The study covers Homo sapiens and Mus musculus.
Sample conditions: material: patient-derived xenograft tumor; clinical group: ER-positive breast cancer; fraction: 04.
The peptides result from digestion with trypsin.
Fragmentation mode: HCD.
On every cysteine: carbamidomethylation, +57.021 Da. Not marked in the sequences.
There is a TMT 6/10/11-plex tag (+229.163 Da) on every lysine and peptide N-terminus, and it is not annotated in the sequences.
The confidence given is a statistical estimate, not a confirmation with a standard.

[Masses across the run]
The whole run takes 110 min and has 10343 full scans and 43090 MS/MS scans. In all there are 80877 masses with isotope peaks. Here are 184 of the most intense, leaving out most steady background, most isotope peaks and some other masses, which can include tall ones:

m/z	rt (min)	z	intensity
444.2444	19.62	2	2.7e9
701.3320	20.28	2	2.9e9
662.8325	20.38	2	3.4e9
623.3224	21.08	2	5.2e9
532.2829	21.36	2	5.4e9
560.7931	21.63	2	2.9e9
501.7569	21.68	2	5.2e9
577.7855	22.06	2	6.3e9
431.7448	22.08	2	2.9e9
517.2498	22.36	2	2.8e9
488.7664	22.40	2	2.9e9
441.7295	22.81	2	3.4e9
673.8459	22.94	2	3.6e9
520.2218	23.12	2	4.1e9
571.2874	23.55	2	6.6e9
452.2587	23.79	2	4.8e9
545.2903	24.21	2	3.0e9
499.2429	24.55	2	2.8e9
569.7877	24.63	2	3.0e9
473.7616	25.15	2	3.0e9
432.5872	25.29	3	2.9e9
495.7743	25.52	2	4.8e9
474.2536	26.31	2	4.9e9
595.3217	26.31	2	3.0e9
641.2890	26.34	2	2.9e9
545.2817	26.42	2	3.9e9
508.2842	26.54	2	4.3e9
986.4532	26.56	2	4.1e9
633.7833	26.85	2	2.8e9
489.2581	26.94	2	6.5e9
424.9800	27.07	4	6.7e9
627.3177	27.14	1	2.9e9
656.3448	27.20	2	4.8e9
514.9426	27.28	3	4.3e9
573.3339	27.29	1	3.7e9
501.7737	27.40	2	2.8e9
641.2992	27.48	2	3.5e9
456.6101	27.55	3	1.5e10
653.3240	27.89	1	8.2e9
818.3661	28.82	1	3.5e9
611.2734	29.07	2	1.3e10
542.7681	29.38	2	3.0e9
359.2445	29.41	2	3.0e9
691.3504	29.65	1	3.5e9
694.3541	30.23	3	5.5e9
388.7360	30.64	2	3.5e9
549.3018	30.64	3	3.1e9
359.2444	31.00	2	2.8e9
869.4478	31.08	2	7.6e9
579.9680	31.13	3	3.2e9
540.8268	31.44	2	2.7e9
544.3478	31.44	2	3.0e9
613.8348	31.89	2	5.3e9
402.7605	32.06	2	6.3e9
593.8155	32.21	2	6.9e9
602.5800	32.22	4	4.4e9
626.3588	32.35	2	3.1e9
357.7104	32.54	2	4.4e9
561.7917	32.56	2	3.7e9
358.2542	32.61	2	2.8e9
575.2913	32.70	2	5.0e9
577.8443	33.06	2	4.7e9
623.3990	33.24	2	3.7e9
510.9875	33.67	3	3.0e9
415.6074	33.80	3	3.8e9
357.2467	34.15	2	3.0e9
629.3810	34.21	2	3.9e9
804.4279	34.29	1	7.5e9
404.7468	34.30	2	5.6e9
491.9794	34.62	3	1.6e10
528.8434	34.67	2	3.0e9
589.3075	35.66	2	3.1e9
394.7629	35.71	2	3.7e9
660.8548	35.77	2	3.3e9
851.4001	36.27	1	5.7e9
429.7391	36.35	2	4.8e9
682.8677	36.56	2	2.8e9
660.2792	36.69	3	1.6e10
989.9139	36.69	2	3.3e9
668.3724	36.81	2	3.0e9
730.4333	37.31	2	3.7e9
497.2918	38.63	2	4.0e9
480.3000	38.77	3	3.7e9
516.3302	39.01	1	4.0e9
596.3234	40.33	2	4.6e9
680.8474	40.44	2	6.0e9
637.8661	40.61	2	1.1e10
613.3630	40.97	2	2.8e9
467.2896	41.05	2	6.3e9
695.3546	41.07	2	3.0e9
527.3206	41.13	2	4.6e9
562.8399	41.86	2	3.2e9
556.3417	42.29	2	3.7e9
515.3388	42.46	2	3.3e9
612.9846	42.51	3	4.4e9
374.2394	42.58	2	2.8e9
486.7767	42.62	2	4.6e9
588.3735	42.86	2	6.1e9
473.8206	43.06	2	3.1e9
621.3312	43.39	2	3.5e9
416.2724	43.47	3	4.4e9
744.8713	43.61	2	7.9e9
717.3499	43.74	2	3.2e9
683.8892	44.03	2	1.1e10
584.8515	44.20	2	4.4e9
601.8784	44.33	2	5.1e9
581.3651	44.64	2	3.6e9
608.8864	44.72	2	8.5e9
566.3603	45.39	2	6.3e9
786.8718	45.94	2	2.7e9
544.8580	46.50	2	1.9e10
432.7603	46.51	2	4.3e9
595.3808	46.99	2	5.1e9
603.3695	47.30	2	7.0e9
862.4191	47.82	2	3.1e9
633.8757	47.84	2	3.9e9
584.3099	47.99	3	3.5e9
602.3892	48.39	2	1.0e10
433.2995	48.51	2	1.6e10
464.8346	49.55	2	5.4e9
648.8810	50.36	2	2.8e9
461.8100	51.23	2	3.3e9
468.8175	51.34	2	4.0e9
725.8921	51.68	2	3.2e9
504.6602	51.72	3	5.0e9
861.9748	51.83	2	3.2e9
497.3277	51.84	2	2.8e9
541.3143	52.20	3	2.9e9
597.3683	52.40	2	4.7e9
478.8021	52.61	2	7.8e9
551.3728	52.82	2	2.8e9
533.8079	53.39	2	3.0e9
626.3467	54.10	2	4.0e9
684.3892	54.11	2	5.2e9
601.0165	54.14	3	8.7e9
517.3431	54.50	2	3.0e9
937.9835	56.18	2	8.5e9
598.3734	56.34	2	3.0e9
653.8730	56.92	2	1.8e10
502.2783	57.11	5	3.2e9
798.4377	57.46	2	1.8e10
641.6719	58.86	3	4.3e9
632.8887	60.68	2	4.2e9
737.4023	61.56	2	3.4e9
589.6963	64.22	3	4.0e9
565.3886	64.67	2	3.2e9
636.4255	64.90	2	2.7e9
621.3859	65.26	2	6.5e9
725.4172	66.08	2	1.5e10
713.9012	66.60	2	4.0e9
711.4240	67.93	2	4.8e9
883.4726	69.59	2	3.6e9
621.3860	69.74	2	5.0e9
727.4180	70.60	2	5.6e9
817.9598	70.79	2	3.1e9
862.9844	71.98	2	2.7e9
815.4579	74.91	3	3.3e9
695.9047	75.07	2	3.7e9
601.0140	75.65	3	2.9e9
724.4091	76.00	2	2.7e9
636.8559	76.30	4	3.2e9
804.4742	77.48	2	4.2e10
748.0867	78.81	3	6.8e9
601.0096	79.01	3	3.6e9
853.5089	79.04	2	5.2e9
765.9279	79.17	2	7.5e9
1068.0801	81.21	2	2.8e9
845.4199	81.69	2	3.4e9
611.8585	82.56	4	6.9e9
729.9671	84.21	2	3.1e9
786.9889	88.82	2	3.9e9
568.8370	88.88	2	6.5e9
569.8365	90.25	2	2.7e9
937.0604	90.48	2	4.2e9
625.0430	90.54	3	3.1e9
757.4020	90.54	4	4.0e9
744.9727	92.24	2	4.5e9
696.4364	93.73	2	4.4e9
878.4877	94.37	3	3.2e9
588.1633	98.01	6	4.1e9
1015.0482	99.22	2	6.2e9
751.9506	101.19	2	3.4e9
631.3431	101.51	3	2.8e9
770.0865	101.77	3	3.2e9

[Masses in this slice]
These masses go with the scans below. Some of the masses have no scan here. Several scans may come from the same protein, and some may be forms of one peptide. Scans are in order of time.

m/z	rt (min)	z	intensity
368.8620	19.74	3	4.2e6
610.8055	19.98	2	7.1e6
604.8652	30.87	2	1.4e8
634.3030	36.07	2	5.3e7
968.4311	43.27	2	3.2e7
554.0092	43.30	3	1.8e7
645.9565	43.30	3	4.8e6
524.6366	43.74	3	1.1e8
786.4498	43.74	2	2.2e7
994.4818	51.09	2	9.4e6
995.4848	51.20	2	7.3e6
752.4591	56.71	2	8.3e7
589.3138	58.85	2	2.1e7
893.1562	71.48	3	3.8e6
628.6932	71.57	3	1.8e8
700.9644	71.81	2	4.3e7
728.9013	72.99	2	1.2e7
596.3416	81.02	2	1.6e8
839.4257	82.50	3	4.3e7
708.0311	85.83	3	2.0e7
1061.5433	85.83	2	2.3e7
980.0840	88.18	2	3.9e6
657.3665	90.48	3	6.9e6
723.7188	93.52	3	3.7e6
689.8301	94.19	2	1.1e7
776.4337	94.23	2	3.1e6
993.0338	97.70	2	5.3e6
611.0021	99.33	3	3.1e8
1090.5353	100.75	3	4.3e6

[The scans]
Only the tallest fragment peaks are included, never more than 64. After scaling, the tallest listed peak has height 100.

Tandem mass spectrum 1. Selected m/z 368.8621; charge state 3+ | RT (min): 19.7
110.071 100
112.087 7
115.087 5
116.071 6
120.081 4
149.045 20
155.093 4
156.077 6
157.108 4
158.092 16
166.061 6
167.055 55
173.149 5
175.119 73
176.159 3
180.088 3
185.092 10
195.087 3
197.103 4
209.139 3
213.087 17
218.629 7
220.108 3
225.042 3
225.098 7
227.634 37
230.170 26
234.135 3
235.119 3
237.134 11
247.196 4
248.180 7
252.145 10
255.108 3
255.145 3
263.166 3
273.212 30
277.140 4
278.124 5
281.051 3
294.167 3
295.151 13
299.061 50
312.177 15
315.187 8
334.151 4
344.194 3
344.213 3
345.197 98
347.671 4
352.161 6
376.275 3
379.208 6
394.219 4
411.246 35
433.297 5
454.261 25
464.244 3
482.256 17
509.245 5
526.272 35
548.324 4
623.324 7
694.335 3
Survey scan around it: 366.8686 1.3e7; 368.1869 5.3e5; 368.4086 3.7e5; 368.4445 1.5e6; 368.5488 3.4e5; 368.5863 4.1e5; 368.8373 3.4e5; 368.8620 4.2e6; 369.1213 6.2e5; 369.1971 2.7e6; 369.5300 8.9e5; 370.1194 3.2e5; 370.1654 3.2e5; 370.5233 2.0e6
Match: DHPDVHR (high)
Protein: DNA excision repair protein ERCC-8 (ERCC8, Q13216, Homo sapiens)
Assignments:
110.071 → Imm-H
112.087 → Imm-R-NH3
157.108 → y1-H2O
158.092 → y1-NH3
175.119 → y1
185.092 → int(PD-CO)
209.139 → int(VH-CO)
213.087 → int(PD)
230.170 → intact tag
235.119 → int(HP)
237.134 → int(VH)
294.167 → y2-H2O
295.151 → y2-NH3
312.177 → y2
345.197 → b1
347.671 → b4(2+)
352.161 → int(DVH)
394.219 → y3-NH3
411.246 → y3
454.261 → a2
464.244 → b2-H2O
482.256 → b2
509.245 → y4-NH3
526.272 → y4
623.324 → y5
694.335 → b4

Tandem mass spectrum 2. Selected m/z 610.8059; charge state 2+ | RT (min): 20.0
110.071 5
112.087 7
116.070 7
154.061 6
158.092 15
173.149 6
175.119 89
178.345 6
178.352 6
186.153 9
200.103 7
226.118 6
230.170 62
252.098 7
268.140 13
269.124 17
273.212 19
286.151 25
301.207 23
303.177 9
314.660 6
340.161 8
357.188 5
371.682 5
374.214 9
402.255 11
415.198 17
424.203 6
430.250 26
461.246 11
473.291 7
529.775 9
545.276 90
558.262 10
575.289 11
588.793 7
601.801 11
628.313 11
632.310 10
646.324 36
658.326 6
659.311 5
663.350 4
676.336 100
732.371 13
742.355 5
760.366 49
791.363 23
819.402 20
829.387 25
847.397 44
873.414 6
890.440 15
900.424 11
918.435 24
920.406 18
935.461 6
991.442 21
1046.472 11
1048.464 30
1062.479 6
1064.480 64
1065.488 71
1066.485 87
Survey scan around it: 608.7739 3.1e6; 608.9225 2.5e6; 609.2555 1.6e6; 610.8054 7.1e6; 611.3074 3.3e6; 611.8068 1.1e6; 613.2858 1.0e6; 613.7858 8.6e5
Match: AEDTNSAQR (high)
Protein: FYVE, RhoGEF and PH domain-containing protein 5 (FGD5, Q6ZNL6, Homo sapiens)
Assignments:
112.087 → Imm-R-NH3
158.092 → y1-NH3
175.119 → y1
200.103 → int(AQ)
230.170 → intact tag
273.212 → a1
286.151 → y2-NH3
301.207 → b1
303.177 → y2
357.188 → y3-NH3
374.214 → y3
402.255 → a2
430.250 → b2
461.246 → y4
545.276 → b3
558.262 → y5-NH3
575.289 → y5
601.801 → parent-H2O(2+)
628.313 → b4-H2O
646.324 → b4
658.326 → y6-H2O
659.311 → y6-NH3
676.336 → y6
732.371 → a5
742.355 → b5-H2O
760.366 → b5
791.363 → y7
819.402 → a6
829.387 → b6-H2O
847.397 → b6
890.440 → a7
900.424 → b7-H2O
918.435 → b7
920.406 → y8

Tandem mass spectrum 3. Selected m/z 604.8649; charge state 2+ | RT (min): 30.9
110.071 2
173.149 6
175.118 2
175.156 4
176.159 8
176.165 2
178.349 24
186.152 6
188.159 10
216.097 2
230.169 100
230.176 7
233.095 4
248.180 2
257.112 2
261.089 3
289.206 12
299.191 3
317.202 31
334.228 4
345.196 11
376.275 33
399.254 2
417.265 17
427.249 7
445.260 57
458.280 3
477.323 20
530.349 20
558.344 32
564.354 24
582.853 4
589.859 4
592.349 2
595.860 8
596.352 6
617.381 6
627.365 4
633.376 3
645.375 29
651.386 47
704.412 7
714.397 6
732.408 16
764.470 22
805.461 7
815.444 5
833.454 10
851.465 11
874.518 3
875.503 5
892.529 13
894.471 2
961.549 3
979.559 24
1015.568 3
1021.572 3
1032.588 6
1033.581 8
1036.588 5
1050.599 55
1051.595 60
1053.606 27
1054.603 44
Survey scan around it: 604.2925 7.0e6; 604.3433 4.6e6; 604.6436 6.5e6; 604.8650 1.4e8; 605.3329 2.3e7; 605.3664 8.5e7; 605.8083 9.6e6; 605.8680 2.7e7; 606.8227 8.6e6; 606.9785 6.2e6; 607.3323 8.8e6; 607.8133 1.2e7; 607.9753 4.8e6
Match: SQLSSTK (high)
Protein: Translation initiation factor IF-2, mitochondrial (MTIF2, P46199, Homo sapiens) (or a close relative)
Assignments:
230.169 → intact tag
289.206 → a1
317.202 → b1
376.275 → y1
417.265 → a2
427.249 → b2-H2O
445.260 → b2
477.323 → y2
530.349 → a3
558.344 → b3
564.354 → y3
595.860 → parent-H2O(2+)
596.352 → parent-NH3(2+)
617.381 → a4
627.365 → b4-H2O
633.376 → y4-H2O
645.375 → b4
651.386 → y4
704.412 → a5
714.397 → b5-H2O
732.408 → b5
764.470 → y5
805.461 → a6
815.444 → b6-H2O
833.454 → b6
874.518 → y6-H2O
875.503 → y6-NH3
892.529 → y6

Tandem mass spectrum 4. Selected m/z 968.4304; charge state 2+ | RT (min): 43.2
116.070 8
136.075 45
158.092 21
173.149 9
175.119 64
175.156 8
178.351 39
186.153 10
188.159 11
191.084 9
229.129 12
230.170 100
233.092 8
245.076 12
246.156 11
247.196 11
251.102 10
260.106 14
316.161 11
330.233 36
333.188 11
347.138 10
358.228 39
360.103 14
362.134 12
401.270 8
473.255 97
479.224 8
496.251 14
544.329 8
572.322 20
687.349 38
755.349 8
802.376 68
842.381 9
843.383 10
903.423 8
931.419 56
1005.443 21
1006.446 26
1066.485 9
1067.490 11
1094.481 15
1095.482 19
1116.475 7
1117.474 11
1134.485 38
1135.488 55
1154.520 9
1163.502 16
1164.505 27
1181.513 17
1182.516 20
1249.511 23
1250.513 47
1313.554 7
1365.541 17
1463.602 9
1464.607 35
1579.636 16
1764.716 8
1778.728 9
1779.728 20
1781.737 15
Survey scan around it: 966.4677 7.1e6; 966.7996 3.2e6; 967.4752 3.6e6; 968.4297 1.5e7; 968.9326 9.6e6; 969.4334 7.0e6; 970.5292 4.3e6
Match: QDVDDEYSMQYSAR (high)
Protein: SWI/SNF-related matrix-associated actin-dependent regulator of chromatin subfamily A member 2 (SMARCA2, P51531, Homo sapiens)
Assignments:
136.075 → Imm-Y
158.092 → y1-NH3
175.119 → y1
229.129 → y2-NH3
230.170 → intact tag
233.092 → int(YS-H2O)
245.076 → int(DE)
246.156 → y2
251.102 → int(YS)
260.106 → int(MQ)
316.161 → y3-NH3
330.233 → a1
333.188 → y3
347.138 → int(SMQ)
358.228 → b1
360.103 → int(DDE)
473.255 → b2
479.224 → y4-NH3
496.251 → y4
544.329 → a3
572.322 → b3
687.349 → b4
755.349 → y6
802.376 → b5
842.381 → y7
903.423 → a6
931.419 → b6
1005.443 → y8
1006.446 → y8 iso1
1066.485 → a7
1067.490 → a7 iso1
1094.481 → b7
1095.482 → b7 iso1
1116.475 → y9-H2O
1134.485 → y9
1163.502 → b8-H2O
1181.513 → b8
1182.516 → b8 iso1
1249.511 → y10
1463.602 → y12

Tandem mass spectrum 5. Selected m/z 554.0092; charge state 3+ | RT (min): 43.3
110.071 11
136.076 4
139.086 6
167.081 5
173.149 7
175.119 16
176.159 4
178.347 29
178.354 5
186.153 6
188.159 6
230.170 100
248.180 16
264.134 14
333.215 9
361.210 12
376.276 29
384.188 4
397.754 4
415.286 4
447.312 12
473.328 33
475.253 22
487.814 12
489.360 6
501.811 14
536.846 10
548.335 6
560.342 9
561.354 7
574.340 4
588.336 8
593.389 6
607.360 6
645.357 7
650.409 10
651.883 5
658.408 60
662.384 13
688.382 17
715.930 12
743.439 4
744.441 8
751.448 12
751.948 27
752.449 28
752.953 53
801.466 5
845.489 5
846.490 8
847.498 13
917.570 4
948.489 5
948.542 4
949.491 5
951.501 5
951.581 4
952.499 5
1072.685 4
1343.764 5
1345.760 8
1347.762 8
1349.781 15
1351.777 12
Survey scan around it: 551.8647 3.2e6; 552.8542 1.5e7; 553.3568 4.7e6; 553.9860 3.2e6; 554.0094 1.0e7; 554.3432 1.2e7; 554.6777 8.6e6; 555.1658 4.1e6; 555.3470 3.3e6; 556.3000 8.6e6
Match: MNIGKPNAK (high)
Protein: E1A-binding protein p400 (EP400, Q96L91, Homo sapiens)
Assignments:
230.170 → intact tag
333.215 → a1
361.210 → b1
376.276 → y1
447.312 → y2
475.253 → b2
501.811 → b5(2+)
536.846 → y6(2+)
548.335 → parent-NH3(3+)
560.342 → a3
561.354 → y3
588.336 → b3
593.389 → y7(2+)
607.360 → b7(2+)
645.357 → b4
650.409 → y8(2+)
658.408 → y4
1072.685 → y6

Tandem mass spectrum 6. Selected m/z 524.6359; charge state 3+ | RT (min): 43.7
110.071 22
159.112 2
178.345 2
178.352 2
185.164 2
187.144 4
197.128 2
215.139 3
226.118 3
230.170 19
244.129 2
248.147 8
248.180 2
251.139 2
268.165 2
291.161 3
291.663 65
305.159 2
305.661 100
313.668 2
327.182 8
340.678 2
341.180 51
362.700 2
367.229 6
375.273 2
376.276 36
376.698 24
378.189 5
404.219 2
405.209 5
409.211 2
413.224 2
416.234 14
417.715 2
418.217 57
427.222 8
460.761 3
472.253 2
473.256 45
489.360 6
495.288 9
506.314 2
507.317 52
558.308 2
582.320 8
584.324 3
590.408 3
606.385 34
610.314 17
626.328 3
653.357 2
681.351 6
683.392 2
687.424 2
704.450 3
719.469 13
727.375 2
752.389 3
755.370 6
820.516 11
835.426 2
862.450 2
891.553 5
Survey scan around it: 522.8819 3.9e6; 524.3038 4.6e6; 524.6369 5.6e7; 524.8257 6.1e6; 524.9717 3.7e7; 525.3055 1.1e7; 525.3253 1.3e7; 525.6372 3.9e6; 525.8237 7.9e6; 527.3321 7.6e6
Match: ADGHAATLVMK (high)
Protein: Conserved oligomeric Golgi complex subunit 7 (COG7, P83436, Homo sapiens)
Assignments:
110.071 → Imm-H
187.144 → int(TL-CO)
197.128 → int(TL-H2O)
215.139 → int(TL)
226.118 → int(AAT-H2O)
230.170 → intact tag
244.129 → int(AAT)
305.661 → b4(2+)
341.180 → b5(2+)
376.276 → y1
376.698 → b6(2+)
416.234 → b2
418.217 → b7-H2O(2+)
427.222 → b7(2+)
473.256 → b3
507.317 → y2
582.320 → a4
606.385 → y3
610.314 → b4
653.357 → a5
681.351 → b5
719.469 → y4
752.389 → b6
820.516 → y5
835.426 → b7-H2O
891.553 → y6

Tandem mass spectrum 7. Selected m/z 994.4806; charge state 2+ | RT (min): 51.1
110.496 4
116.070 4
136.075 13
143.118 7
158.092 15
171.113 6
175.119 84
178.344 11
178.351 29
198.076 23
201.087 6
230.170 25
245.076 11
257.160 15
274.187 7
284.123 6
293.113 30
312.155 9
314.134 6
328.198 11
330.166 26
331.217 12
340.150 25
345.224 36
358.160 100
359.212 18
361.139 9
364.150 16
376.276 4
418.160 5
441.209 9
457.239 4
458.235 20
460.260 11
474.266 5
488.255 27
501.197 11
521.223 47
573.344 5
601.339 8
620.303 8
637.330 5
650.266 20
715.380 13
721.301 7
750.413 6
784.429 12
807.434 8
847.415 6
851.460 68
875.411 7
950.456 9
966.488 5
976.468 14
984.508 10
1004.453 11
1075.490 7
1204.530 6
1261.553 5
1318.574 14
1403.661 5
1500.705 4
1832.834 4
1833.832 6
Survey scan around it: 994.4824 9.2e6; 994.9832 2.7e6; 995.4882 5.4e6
Match: EELNCEAEGGLVPADR (high)
Protein: FYVE, RhoGEF and PH domain-containing protein 5 (FGD5, Q6ZNL6, Homo sapiens)
Assignments:
158.092 → y1-NH3
175.119 → y1
230.170 → intact tag
284.123 → int(PAD)
331.217 → a1
359.212 → b1
441.209 → y4-NH3
457.239 → y9(2+)
458.235 → y4
460.260 → a2
488.255 → b2
573.344 → a3
601.339 → b3
715.380 → b4
784.429 → y8
847.415 → a5
875.411 → b5
984.508 → y10
1004.453 → b6
1075.490 → b7
1204.530 → b8
1261.553 → b9
1318.574 → b10
1500.705 → y14

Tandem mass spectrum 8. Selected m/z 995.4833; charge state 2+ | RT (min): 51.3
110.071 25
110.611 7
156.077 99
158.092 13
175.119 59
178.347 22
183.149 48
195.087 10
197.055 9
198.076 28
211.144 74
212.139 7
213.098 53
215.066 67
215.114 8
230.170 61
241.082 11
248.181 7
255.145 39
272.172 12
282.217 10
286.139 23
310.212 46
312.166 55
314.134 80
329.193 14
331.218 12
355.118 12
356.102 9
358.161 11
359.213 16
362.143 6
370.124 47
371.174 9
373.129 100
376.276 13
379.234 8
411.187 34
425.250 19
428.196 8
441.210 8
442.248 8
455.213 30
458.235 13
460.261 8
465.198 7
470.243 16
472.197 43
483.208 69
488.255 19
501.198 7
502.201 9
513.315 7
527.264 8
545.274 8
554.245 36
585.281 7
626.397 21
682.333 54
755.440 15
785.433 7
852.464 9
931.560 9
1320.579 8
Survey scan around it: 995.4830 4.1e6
Match: EELNCEAEGGLVPADR isolated at M+2 (medium)
Protein: FYVE, RhoGEF and PH domain-containing protein 5 (FGD5, Q6ZNL6, Homo sapiens), if the peptide is right
Assignments:
158.092 → y1-NH3
175.119 → y1
230.170 → intact tag
331.218 → a1
359.213 → b1
441.210 → y4-NH3
458.235 → y4
460.261 → a2
470.243 → b2-H2O
488.255 → b2

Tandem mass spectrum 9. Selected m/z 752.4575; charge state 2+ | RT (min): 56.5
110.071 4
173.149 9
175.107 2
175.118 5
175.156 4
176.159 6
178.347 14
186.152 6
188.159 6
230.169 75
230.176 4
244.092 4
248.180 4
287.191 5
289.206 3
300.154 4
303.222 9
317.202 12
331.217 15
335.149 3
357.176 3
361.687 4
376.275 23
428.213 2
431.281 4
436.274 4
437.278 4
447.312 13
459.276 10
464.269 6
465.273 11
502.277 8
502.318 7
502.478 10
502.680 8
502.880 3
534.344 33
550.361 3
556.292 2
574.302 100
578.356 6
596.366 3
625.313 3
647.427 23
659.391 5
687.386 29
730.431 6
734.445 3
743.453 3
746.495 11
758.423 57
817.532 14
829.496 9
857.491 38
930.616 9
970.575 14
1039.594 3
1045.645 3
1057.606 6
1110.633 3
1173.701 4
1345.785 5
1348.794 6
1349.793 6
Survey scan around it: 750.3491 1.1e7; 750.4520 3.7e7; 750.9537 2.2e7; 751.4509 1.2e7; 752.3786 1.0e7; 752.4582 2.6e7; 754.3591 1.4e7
Match: TQDIAVISAK (high)
Protein: Conserved oligomeric Golgi complex subunit 7 (COG7, P83436, Homo sapiens)
Assignments:
230.169 → intact tag
244.092 → int(QD)
300.154 → int(DIA)
303.222 → a1
331.217 → b1
357.176 → int(QDI)
376.275 → y1
428.213 → int(QDIA)
431.281 → a2
447.312 → y2
459.276 → b2
534.344 → y3
556.292 → b3-H2O
574.302 → b3
647.427 → y4
659.391 → a4
687.386 → b4
730.431 → a5
743.453 → parent-H2O(2+)
746.495 → y5
758.423 → b5
817.532 → y6
829.496 → a6
857.491 → b6
930.616 → y7
970.575 → b7
1039.594 → b8-H2O
1045.645 → y8
1057.606 → b8
1110.633 → b9-H2O
1173.701 → y9

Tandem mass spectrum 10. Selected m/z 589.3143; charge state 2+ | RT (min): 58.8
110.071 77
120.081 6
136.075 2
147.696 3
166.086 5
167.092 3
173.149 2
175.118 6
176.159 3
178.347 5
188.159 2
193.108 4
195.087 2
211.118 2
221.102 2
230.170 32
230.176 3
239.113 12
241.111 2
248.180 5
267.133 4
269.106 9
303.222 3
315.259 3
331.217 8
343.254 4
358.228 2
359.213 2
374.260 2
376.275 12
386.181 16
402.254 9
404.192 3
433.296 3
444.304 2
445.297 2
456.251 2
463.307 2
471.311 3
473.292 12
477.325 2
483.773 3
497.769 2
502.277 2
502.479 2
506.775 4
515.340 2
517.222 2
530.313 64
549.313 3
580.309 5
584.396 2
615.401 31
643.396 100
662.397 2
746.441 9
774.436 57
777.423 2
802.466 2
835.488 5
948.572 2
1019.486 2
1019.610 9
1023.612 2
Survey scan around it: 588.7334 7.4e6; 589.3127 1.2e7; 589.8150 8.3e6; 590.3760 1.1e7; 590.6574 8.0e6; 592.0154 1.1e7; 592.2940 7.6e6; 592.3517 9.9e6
Match: TAAGLMHTF (high)
Protein: Selenide, water dikinase 1 (SEPHS1, P49903, Homo sapiens) (or a close relative)
Assignments:
110.071 → Imm-H
120.081 → Imm-F
166.086 → y1
211.118 → int(HT-CO)
221.102 → int(HT-H2O)
230.170 → intact tag
239.113 → int(HT)
241.111 → int(MH-CO)
267.133 → y2
269.106 → int(MH)
303.222 → a1
331.217 → b1
374.260 → a2
386.181 → y3-H2O
402.254 → b2
404.192 → y3
445.297 → a3
456.251 → b7(2+)
473.292 → b3
497.769 → b8-H2O(2+)
506.775 → b8(2+)
517.222 → y4-H2O
530.313 → b4
580.309 → parent-H2O(2+)
615.401 → a5
643.396 → b5
746.441 → a6
774.436 → b6

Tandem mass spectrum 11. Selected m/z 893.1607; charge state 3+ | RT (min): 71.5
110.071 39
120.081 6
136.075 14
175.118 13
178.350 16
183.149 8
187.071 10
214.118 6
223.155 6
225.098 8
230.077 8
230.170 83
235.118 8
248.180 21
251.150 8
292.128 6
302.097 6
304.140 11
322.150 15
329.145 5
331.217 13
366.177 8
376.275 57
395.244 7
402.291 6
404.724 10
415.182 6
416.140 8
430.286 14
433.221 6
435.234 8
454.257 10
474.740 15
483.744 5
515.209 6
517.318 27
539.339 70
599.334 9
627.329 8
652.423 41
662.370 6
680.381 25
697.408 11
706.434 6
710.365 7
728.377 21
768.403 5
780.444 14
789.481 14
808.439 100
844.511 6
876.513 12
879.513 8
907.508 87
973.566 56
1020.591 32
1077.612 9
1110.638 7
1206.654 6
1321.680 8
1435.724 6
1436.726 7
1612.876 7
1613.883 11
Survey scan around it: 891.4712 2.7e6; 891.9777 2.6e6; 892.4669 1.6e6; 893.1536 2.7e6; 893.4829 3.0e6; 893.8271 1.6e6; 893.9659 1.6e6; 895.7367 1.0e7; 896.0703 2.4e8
Match: TVSYQVIGEDNVAVPSHLYK (high)
Protein: Nuclease EXOG, mitochondrial (Exog, Q8C163, Mus musculus)
Assignments:
110.071 → Imm-H
136.075 → Imm-Y
187.071 → int(GE)
214.118 → int(NV)
223.155 → int(HL-CO)
225.098 → int(SH)
230.077 → int(DN)
230.170 → intact tag
251.150 → int(HL)
292.128 → int(YQ)
302.097 → int(GED)
304.140 → int(PSH-H2O)
322.150 → int(PSH)
329.145 → int(DNV)
331.217 → b1
376.275 → y1
395.244 → y4(2+)
402.291 → a2
415.182 → int(IGED)
416.140 → int(GEDN)
430.286 → b2
435.234 → int(PSHL)
517.318 → b3
539.339 → y2
652.423 → y3
662.370 → b4-H2O
680.381 → b4
780.444 → a5
789.481 → y4
808.439 → b5
876.513 → y5
879.513 → a6
907.508 → b6
973.566 → y6
1020.591 → b7
1077.612 → b8
1206.654 → b9
1321.680 → b10
1435.724 → b11
1436.726 → b11 iso1

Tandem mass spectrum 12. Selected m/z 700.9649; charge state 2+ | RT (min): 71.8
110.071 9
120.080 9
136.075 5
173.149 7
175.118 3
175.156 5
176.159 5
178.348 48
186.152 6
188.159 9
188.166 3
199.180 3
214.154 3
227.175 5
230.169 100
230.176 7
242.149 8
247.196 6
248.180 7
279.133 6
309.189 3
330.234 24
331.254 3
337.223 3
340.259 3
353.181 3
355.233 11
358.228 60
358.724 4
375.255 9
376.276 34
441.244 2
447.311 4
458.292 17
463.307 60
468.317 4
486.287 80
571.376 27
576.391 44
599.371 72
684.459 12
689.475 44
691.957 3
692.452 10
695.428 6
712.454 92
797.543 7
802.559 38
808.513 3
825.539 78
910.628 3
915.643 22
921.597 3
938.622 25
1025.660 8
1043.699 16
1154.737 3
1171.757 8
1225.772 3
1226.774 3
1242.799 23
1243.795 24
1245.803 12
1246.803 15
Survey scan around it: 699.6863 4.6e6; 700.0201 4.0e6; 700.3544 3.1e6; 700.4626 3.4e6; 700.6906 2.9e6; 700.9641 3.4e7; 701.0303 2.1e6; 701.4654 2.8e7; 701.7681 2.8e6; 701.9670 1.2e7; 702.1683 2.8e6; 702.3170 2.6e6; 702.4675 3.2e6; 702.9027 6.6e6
Match: QQLLLISK (high)
Protein: Conserved oligomeric Golgi complex subunit 7 (COG7, P83436, Homo sapiens)
Assignments:
199.180 → int(LL-CO)
214.154 → int(QL-CO)
227.175 → int(LL)
230.169 → intact tag
242.149 → int(QL)
330.234 → a1
340.259 → int(LLL)
355.233 → int(QLL)
358.228 → b1
376.276 → y1
458.292 → a2
463.307 → y2
468.317 → int(QLLL)
486.287 → b2
571.376 → a3
576.391 → y3
599.371 → b3
684.459 → a4
689.475 → y4
691.957 → parent-H2O(2+)
692.452 → parent-NH3(2+)
695.428 → b4-NH3
712.454 → b4
797.543 → a5
802.559 → y5
808.513 → b5-NH3
825.539 → b5
910.628 → a6
915.643 → y6
921.597 → b6-NH3
938.622 → b6
1025.660 → b7
1043.699 → y7

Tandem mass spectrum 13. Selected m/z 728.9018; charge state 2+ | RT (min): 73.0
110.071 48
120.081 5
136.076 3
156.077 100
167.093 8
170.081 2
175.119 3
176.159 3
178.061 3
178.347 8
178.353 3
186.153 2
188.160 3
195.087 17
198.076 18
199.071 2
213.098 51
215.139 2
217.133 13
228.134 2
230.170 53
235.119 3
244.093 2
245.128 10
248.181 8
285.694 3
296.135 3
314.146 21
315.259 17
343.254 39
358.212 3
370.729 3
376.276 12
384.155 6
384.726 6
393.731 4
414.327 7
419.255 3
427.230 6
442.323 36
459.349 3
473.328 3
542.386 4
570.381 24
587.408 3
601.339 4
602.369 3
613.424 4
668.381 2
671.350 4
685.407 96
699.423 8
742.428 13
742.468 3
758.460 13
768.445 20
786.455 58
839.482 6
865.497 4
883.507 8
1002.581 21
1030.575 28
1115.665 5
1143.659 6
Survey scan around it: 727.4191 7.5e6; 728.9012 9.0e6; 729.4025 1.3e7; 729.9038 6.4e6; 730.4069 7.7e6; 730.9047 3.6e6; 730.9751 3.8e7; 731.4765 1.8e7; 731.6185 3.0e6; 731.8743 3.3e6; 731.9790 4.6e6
Match: LVQDTPFLTGH (high)
Protein: Caspase recruitment domain-containing protein 19 (CARD19, Q96LW7, Homo sapiens)
Assignments:
110.071 → Imm-H
120.081 → Imm-F
156.077 → y1
195.087 → y2-H2O
213.098 → y2
215.139 → int(LT)
217.133 → int(PF-CO)
228.134 → int(VQ)
230.170 → intact tag
244.093 → int(QD)
245.128 → int(PF)
296.135 → y3-H2O
314.146 → y3
315.259 → a1
343.254 → b1
358.212 → int(PFL)
414.327 → a2
427.230 → y4
442.323 → b2
542.386 → a3
570.381 → b3
668.381 → b4-NH3
671.350 → y6
685.407 → b4
758.460 → a5
768.445 → b5-H2O
786.455 → b5
865.497 → b6-H2O
883.507 → b6
1002.581 → a7
1030.575 → b7
1115.665 → a8
1143.659 → b8

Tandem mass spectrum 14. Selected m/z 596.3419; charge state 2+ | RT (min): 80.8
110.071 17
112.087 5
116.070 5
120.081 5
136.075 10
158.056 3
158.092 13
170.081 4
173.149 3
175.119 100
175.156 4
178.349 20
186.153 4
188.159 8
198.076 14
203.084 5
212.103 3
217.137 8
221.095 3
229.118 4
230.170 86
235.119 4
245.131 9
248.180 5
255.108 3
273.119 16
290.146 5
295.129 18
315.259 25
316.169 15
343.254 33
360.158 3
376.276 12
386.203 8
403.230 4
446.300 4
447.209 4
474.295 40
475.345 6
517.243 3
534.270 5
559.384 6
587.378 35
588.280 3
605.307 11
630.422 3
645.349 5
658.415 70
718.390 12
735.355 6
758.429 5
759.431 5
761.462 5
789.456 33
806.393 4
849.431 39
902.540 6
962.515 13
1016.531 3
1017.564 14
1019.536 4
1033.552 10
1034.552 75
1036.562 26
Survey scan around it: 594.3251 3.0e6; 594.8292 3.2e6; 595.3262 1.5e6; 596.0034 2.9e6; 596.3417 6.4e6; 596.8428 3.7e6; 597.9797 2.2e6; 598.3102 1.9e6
Match: IMIAMLDR (high)
Protein: Grancalcin (GCA, P28676, Homo sapiens)
Assignments:
112.087 → Imm-R-NH3
158.092 → y1-NH3
175.119 → y1
203.084 → int(AM)
217.137 → int(MI-CO)
229.118 → int(LD)
230.170 → intact tag
245.131 → int(MI)
273.119 → y2-NH3
290.146 → y2
315.259 → a1
316.169 → int(MIA)
343.254 → b1
360.158 → int(MLD)
386.203 → y3-NH3
403.230 → y3
446.300 → a2
447.209 → int(MIAM)
474.295 → b2
517.243 → y4-NH3
534.270 → y4
559.384 → a3
587.378 → b3
588.280 → y5-NH3
605.307 → y5
630.422 → a4
658.415 → b4
718.390 → y6
761.462 → a5
789.456 → b5
849.431 → y7
902.540 → b6
1017.564 → b7

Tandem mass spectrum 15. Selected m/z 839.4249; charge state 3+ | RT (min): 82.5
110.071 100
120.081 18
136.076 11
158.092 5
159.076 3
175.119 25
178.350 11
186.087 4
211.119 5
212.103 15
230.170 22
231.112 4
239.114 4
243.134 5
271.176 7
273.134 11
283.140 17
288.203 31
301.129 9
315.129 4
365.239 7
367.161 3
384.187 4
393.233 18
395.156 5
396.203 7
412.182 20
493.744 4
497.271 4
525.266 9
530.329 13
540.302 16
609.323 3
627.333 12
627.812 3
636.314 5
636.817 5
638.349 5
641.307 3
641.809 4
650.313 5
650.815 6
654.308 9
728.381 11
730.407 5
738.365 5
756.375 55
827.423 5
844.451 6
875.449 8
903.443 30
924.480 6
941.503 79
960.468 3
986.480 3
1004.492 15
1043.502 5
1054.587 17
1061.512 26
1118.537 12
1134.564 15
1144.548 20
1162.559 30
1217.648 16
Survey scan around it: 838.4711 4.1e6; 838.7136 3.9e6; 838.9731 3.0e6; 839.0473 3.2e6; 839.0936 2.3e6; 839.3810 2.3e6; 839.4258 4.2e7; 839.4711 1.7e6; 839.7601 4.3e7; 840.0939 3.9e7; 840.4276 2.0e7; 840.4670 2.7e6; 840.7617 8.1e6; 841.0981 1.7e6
Match: YFSEFTGTHYIPNAELEIR (high)
Protein: F-box only protein 21 (FBXO21, O94952, Homo sapiens)
Assignments:
110.071 → Imm-H
120.081 → Imm-F
136.076 → Imm-Y
158.092 → y1-NH3
159.076 → int(TG)
175.119 → y1
186.087 → int(NA)
211.119 → int(TH-CO)
212.103 → int(PN)
230.170 → intact tag
239.114 → int(TH)
243.134 → int(EL)
271.176 → y2-NH3
273.134 → int(HY-CO)
283.140 → int(PNA)
288.203 → y2
301.129 → int(HY)
315.129 → int(NAE)
365.239 → a1
393.233 → b1
412.182 → int(PNAE)
525.266 → int(PNAEL)
530.329 → y4
540.302 → b2
609.323 → y10(2+)
627.333 → b3
641.307 → b9-H2O(2+)
641.809 → b9-H2O(2+) iso1
650.313 → b9(2+)
650.815 → b9(2+) iso1
654.308 → int(PNAELE)
728.381 → y12(2+)
730.407 → y6
738.365 → b4-H2O
756.375 → b4
827.423 → y7-NH3
844.451 → y7
875.449 → a5
903.443 → b5
924.480 → y8-NH3
941.503 → y8
986.480 → b6-H2O
1004.492 → b6
1043.502 → b7-H2O
1054.587 → y9
1061.512 → b7
1134.564 → a8
1144.548 → b8-H2O
1162.559 → b8
1217.648 → y10

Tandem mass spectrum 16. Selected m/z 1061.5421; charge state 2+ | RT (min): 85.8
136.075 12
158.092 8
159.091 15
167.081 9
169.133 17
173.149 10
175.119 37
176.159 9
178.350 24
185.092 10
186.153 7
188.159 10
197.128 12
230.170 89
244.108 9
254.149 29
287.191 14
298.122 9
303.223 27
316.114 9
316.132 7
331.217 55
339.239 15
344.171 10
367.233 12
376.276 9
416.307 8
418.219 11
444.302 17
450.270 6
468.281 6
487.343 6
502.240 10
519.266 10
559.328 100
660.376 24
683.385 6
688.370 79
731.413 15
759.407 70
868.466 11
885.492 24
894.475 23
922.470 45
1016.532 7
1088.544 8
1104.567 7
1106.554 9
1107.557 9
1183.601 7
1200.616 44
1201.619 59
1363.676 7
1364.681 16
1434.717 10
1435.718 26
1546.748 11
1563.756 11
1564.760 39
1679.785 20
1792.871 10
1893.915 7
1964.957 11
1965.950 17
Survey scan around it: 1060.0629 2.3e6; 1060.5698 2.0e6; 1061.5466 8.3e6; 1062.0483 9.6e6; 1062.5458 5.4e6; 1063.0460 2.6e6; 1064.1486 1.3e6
Match: TIDEAYPSMPVGITGWR (high)
Protein: Translation initiation factor IF-2, mitochondrial (MTIF2, P46199, Homo sapiens)
Assignments:
136.075 → Imm-Y
158.092 → y1-NH3
159.091 → Imm-W
167.081 → int(PS-H2O)
169.133 → int(PV-CO)
175.119 → y1
185.092 → int(PS)
197.128 → int(PV)
230.170 → intact tag
244.108 → int(GW)
254.149 → int(PVG)
298.122 → int(PSM-H2O)
303.223 → a1
316.114 → int(DEA)
316.132 → int(PSM)
331.217 → b1
344.171 → y2-NH3
367.233 → int(PVGI)
416.307 → a2
418.219 → y3
444.302 → b2
468.281 → int(PVGIT)
502.240 → y4-NH3
519.266 → y4
559.328 → b3
660.376 → a4
688.370 → b4
731.413 → a5
759.407 → b5
868.466 → y8-NH3
885.492 → y8
894.475 → a6
922.470 → b6
1016.532 → y9
1088.544 → b8-H2O
1106.554 → b8
1107.557 → b8 iso1
1183.601 → y11-NH3
1200.616 → y11
1201.619 → y11 iso1
1363.676 → y12
1434.717 → y13
1563.756 → y14

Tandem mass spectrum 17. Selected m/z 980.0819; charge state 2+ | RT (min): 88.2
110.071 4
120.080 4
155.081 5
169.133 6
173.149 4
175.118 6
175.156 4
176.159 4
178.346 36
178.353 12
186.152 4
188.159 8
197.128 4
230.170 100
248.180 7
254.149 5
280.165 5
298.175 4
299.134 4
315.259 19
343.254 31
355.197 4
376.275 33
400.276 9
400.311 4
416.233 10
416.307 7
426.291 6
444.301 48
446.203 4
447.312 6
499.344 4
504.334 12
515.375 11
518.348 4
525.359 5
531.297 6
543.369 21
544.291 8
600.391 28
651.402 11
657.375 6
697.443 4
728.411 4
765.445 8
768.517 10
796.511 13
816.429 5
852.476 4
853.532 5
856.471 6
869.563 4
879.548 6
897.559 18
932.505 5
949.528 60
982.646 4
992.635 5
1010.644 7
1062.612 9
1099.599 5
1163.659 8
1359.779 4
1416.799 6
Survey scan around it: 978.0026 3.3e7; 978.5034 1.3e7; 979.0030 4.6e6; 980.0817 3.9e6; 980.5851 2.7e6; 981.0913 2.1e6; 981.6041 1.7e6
Match: LTVGPVTLPSNFQK (high)
Protein: Post-GPI attachment to proteins factor 6 (PGAP6, Q9HCN3, Homo sapiens)
Assignments:
120.080 → Imm-F
155.081 → int(GP)
169.133 → int(PV-CO)
197.128 → int(PV)
230.170 → intact tag
254.149 → int(VGP)
280.165 → int(PVT-H2O)
298.175 → int(PVT)
299.134 → int(PSN)
315.259 → a1
343.254 → b1
355.197 → int(TVGP)
376.275 → y1
416.307 → a2
426.291 → b2-H2O
444.301 → b2
446.203 → int(PSNF)
504.334 → y2
515.375 → a3
525.359 → b3-H2O
543.369 → b3
600.391 → b4
651.402 → y3
697.443 → b5
765.445 → y4
768.517 → a6
796.511 → b6
852.476 → y5
869.563 → a7
879.548 → b7-H2O
897.559 → b7
932.505 → y6-NH3
949.528 → y6
982.646 → a8
992.635 → b8-H2O
1010.644 → b8
1062.612 → y7
1163.659 → y8
1359.779 → y10
1416.799 → y11

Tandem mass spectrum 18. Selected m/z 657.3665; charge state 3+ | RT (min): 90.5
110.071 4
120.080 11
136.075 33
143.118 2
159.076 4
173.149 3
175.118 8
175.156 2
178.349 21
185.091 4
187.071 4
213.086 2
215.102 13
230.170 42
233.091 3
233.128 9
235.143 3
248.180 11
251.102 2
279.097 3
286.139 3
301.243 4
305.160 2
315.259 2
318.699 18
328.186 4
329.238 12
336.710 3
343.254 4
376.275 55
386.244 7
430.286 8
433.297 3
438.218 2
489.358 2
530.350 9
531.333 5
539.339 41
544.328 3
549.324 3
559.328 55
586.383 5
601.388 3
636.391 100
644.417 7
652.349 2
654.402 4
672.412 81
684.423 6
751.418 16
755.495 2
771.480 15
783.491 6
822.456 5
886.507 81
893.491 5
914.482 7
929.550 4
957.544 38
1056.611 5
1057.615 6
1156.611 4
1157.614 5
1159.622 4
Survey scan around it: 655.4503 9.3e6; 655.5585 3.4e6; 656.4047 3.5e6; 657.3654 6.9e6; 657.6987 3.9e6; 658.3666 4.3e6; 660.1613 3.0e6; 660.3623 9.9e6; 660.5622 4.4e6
Match: VTELVDAVYDPYK (high)
Protein: Conserved oligomeric Golgi complex subunit 7 (COG7, P83436, Homo sapiens)
Assignments:
136.075 → Imm-Y
159.076 → int(DA-CO)
185.091 → int(DP-CO)
187.071 → int(DA)
213.086 → int(DP)
215.102 → int(VD)
230.170 → intact tag
251.102 → int(YD-CO)
279.097 → int(YD)
286.139 → int(VDA)
301.243 → a1
318.699 → y3(2+)
328.186 → int(LVD)
329.238 → b1
376.275 → y1
430.286 → b2
531.333 → a3
539.339 → y2
559.328 → b3
636.391 → y3
644.417 → a4
654.402 → b4-H2O
672.412 → b4
751.418 → y4
771.480 → b5
886.507 → b6
914.482 → y5
929.550 → a7
957.544 → b7
1056.611 → b8
1057.615 → b8 iso1

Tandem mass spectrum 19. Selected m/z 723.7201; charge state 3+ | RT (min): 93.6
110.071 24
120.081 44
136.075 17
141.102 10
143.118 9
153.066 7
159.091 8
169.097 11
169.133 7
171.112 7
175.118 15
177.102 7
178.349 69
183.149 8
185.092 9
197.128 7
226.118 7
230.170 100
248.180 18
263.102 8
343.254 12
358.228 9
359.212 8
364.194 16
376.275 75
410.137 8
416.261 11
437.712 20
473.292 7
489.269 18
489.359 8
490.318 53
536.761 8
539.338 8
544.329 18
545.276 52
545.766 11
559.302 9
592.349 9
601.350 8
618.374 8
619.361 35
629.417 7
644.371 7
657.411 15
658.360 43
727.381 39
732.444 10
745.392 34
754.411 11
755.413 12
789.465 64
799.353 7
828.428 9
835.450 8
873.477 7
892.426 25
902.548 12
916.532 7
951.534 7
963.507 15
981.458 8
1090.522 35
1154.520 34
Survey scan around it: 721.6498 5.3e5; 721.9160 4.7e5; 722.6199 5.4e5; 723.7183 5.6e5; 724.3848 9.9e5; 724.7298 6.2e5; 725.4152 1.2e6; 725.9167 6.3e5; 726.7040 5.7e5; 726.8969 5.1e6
Match: EADLSM[Oxidation]FDLIGLENK (high)
Protein: E1A-binding protein p400 (EP400, Q96L91, Homo sapiens)
Assignments:
120.081 → Imm-F
143.118 → int(IG-CO)
171.112 → int(IG)
230.170 → intact tag
263.102 → int(FD)
359.212 → b1
376.275 → y1
410.137 → int(M[Oxidation]FD)
473.292 → y2-NH3
489.269 → int(FDLI)
490.318 → y2
545.276 → b3
601.350 → y3-H2O
619.361 → y3
658.360 → b4
727.381 → b5-H2O
732.444 → y4
745.392 → b5
789.465 → y5
828.428 → b6-CH4SO
892.426 → b6
902.548 → y6
1090.522 → b8-CH4SO
1154.520 → b8

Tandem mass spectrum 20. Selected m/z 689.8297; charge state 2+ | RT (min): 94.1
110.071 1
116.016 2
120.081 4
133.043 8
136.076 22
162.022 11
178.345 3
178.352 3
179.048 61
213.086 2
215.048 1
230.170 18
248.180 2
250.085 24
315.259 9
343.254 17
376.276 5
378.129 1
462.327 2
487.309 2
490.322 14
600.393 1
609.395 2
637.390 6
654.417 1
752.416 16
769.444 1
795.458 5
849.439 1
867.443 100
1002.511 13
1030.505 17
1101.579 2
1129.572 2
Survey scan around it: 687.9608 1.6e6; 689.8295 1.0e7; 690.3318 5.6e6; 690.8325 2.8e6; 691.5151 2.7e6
Match: IFFDDYVAC (high)
Protein: Grancalcin (GCA, P28676, Homo sapiens)
Assignments:
120.081 → Imm-F
133.043 → Imm-C(cam)
136.076 → Imm-Y
179.048 → y1
230.170 → intact tag
250.085 → y2
315.259 → a1
343.254 → b1
378.129 → int(FDD)
462.327 → a2
490.322 → b2
609.395 → a3
637.390 → b3
752.416 → b4
849.439 → b5-H2O
867.443 → b5
1002.511 → a6
1030.505 → b6
1101.579 → a7
1129.572 → b7

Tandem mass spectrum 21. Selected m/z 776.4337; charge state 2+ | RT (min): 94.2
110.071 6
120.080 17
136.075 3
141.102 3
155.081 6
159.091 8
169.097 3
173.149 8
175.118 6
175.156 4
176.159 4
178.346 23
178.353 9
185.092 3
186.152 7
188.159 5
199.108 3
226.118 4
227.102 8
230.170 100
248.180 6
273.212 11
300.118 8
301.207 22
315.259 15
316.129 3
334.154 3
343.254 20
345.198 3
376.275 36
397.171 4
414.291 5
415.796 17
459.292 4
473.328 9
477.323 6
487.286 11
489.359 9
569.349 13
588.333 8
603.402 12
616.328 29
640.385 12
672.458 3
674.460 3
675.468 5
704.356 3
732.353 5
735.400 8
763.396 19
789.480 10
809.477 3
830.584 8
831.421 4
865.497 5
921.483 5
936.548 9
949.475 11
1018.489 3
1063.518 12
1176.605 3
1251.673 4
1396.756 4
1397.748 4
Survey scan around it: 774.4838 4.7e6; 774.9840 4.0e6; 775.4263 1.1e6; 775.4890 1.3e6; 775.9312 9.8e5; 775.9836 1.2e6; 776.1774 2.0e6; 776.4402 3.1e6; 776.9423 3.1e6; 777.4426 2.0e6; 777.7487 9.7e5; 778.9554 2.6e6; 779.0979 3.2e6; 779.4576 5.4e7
Match: AWEFWNLK (fairly high)
Protein: E1A-binding protein p400 (EP400, Q96L91, Homo sapiens)
Assignments:
120.080 → Imm-F
159.091 → Imm-W
230.170 → intact tag
273.212 → a1
301.207 → b1
376.275 → y1
459.292 → a2
487.286 → b2
489.359 → y2
588.333 → a3
603.402 → y3
616.328 → b3
735.400 → a4
763.396 → b4
789.480 → y4
921.483 → a5
936.548 → y5
949.475 → b5
1063.518 → b6
1176.605 → b7
1251.673 → y7

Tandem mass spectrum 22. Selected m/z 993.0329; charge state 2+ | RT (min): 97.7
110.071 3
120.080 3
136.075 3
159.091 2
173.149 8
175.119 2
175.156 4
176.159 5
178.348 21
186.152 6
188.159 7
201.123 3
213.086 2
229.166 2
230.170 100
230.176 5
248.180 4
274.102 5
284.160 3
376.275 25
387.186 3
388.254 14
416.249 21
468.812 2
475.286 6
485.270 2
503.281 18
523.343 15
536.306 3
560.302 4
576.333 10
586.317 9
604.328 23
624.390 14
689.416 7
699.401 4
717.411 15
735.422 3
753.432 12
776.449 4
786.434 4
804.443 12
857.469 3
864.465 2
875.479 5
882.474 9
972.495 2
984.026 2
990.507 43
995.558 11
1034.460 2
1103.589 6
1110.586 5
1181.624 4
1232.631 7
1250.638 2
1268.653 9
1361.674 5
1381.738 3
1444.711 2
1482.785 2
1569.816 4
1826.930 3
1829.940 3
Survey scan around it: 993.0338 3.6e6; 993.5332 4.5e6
Match: WSTLSADIEETFK (high)
Protein: Conserved oligomeric Golgi complex subunit 7 (COG7, P83436, Homo sapiens)
Assignments:
120.080 → Imm-F
159.091 → Imm-W
201.123 → int(LS)
230.170 → intact tag
274.102 → int(SAD)
376.275 → y1
387.186 → int(LSAD)
388.254 → a1
416.249 → b1
475.286 → a2
485.270 → b2-H2O
503.281 → b2
523.343 → y2
576.333 → a3
586.317 → b3-H2O
604.328 → b3
624.390 → y3
689.416 → a4
699.401 → b4-H2O
717.411 → b4
735.422 → y4-H2O
753.432 → y4
776.449 → a5
786.434 → b5-H2O
804.443 → b5
857.469 → b6-H2O
864.465 → y5-H2O
875.479 → b6
882.474 → y5
972.495 → b7-H2O
984.026 → parent-H2O(2+)
990.507 → b7
995.558 → y6
1103.589 → b8
1110.586 → y7
1181.624 → y8
1232.631 → b9
1250.638 → y9-H2O
1268.653 → y9
1361.674 → b10
1381.738 → y10
1444.711 → b11-H2O
1482.785 → y11
1569.816 → y12

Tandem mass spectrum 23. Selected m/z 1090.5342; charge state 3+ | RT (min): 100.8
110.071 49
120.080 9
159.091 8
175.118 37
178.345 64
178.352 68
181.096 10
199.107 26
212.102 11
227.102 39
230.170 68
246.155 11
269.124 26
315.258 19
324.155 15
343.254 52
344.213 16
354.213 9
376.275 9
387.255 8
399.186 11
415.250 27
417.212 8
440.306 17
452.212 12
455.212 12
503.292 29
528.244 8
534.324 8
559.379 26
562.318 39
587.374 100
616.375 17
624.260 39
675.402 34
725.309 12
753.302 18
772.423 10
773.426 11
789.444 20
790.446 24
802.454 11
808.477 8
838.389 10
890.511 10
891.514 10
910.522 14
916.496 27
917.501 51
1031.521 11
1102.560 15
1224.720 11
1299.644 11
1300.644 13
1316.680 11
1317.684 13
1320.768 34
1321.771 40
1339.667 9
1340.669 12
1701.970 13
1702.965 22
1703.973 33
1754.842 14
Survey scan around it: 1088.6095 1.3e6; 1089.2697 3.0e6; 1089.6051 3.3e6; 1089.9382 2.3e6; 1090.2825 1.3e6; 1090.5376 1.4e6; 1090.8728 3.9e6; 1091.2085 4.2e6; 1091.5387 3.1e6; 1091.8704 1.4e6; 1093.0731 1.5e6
Match: LPFPPEQGDELPELDNM[Oxidation]ADNWLGSIAR (high)
Protein: Conserved oligomeric Golgi complex subunit 7 (COG7, P83436, Homo sapiens)
Assignments:
120.080 → Imm-F
159.091 → Imm-W
175.118 → y1
230.170 → intact tag
246.155 → y2
315.258 → a1
324.155 → int(PPE)
343.254 → b1
440.306 → b2
452.212 → int(PPEQ)
455.212 → int(DELP)
503.292 → y5
559.379 → a3
587.374 → b3
616.375 → y6
624.260 → int(PPEQGD)
802.454 → y7
910.522 → b6
916.496 → y8
1031.521 → y9
1102.560 → y10
1299.644 → y12-CH4SO
1300.644 → y12-CH4SO iso1
1339.667 → b10
1340.669 → b10 iso1
Probable second peptide in the scan: NAFINQPTAELHPNGLPPSYTIILLFR/3 at m/z 1089.27, with b2 415.250, b3 562.318, b4 675.402, b5 789.444, b6 917.501

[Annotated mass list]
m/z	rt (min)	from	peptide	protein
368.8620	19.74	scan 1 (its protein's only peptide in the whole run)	DHPDVHR	ERCC8 (rests on one peptide)
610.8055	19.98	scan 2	AEDTNSAQR	FGD5
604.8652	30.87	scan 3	SQLSSTK	MTIF2 (or a close relative)
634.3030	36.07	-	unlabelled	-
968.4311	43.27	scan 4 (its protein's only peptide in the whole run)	QDVDDEYSMQYSAR	SMARCA2 (rests on one peptide)
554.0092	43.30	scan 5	MNIGKPNAK	EP400
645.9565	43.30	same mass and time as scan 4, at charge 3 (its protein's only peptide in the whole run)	QDVDDEYSMQYSAR	SMARCA2 (rests on one peptide)
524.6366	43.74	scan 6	ADGHAATLVMK	COG7
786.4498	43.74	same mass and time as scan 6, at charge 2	ADGHAATLVMK	COG7
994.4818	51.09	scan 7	EELNCEAEGGLVPADR	FGD5
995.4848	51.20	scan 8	EELNCEAEGGLVPADR isolated at M+2 (uncertain)	FGD5, if the peptide is right
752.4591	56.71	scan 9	TQDIAVISAK	COG7
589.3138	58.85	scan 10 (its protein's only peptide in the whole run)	TAAGLMHTF	SEPHS1 (or a close relative) (rests on one peptide)
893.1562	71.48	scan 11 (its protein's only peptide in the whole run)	TVSYQVIGEDNVAVPSHLYK	Exog (rests on one peptide)
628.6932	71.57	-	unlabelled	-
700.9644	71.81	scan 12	QQLLLISK	COG7
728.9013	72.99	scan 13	LVQDTPFLTGH	CARD19
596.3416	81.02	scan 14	IMIAMLDR	GCA
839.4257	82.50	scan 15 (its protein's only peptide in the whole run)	YFSEFTGTHYIPNAELEIR	FBXO21 (rests on one peptide)
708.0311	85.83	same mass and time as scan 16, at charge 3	TIDEAYPSMPVGITGWR	MTIF2
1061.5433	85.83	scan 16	TIDEAYPSMPVGITGWR	MTIF2
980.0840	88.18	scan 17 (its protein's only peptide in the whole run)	LTVGPVTLPSNFQK	PGAP6 (rests on one peptide)
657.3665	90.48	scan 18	VTELVDAVYDPYK	COG7
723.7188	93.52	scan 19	EADLSM[Oxidation]FDLIGLENK	EP400
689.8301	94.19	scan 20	IFFDDYVAC	GCA
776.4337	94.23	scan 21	AWEFWNLK	EP400
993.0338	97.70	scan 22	WSTLSADIEETFK	COG7
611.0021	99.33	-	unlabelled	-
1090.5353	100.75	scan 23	LPFPPEQGDELPELDNM[Oxidation]ADNWLGSIAR	COG7

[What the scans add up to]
- Scans 2 and 7: 2 peptides of FYVE, RhoGEF and PH domain-containing protein 5 (FGD5, Q6ZNL6, Homo sapiens). These scans cover residues 460-475 and 1443-1451 of its 1462 residues. Scan 8 may belong here too.
- Scans 3 and 16: 2 peptides of Translation initiation factor IF-2, mitochondrial (MTIF2, P46199, Homo sapiens). These scans cover residues 80-86 and 406-422 of its 727 residues. 1 of the peptides could also come from a close relative.
- Scans 5, 19 and 21: 3 peptides of E1A-binding protein p400 (EP400, Q96L91, Homo sapiens). These scans cover residues 1047-1055, 1407-1421 and 2195-2202 of its 3159 residues.
- Scans 6, 9, 12, 18, 22 and 23: 6 peptides of Conserved oligomeric Golgi complex subunit 7 (COG7, P83436, Homo sapiens). These scans cover residues 33-43, 131-153, 344-356, 592-599 and 661-687 of its 770 residues.
- Scans 14 and 20: 2 peptides of Grancalcin (GCA, P28676, Homo sapiens). These scans cover residues 96-103 and 173-181 of its 217 residues.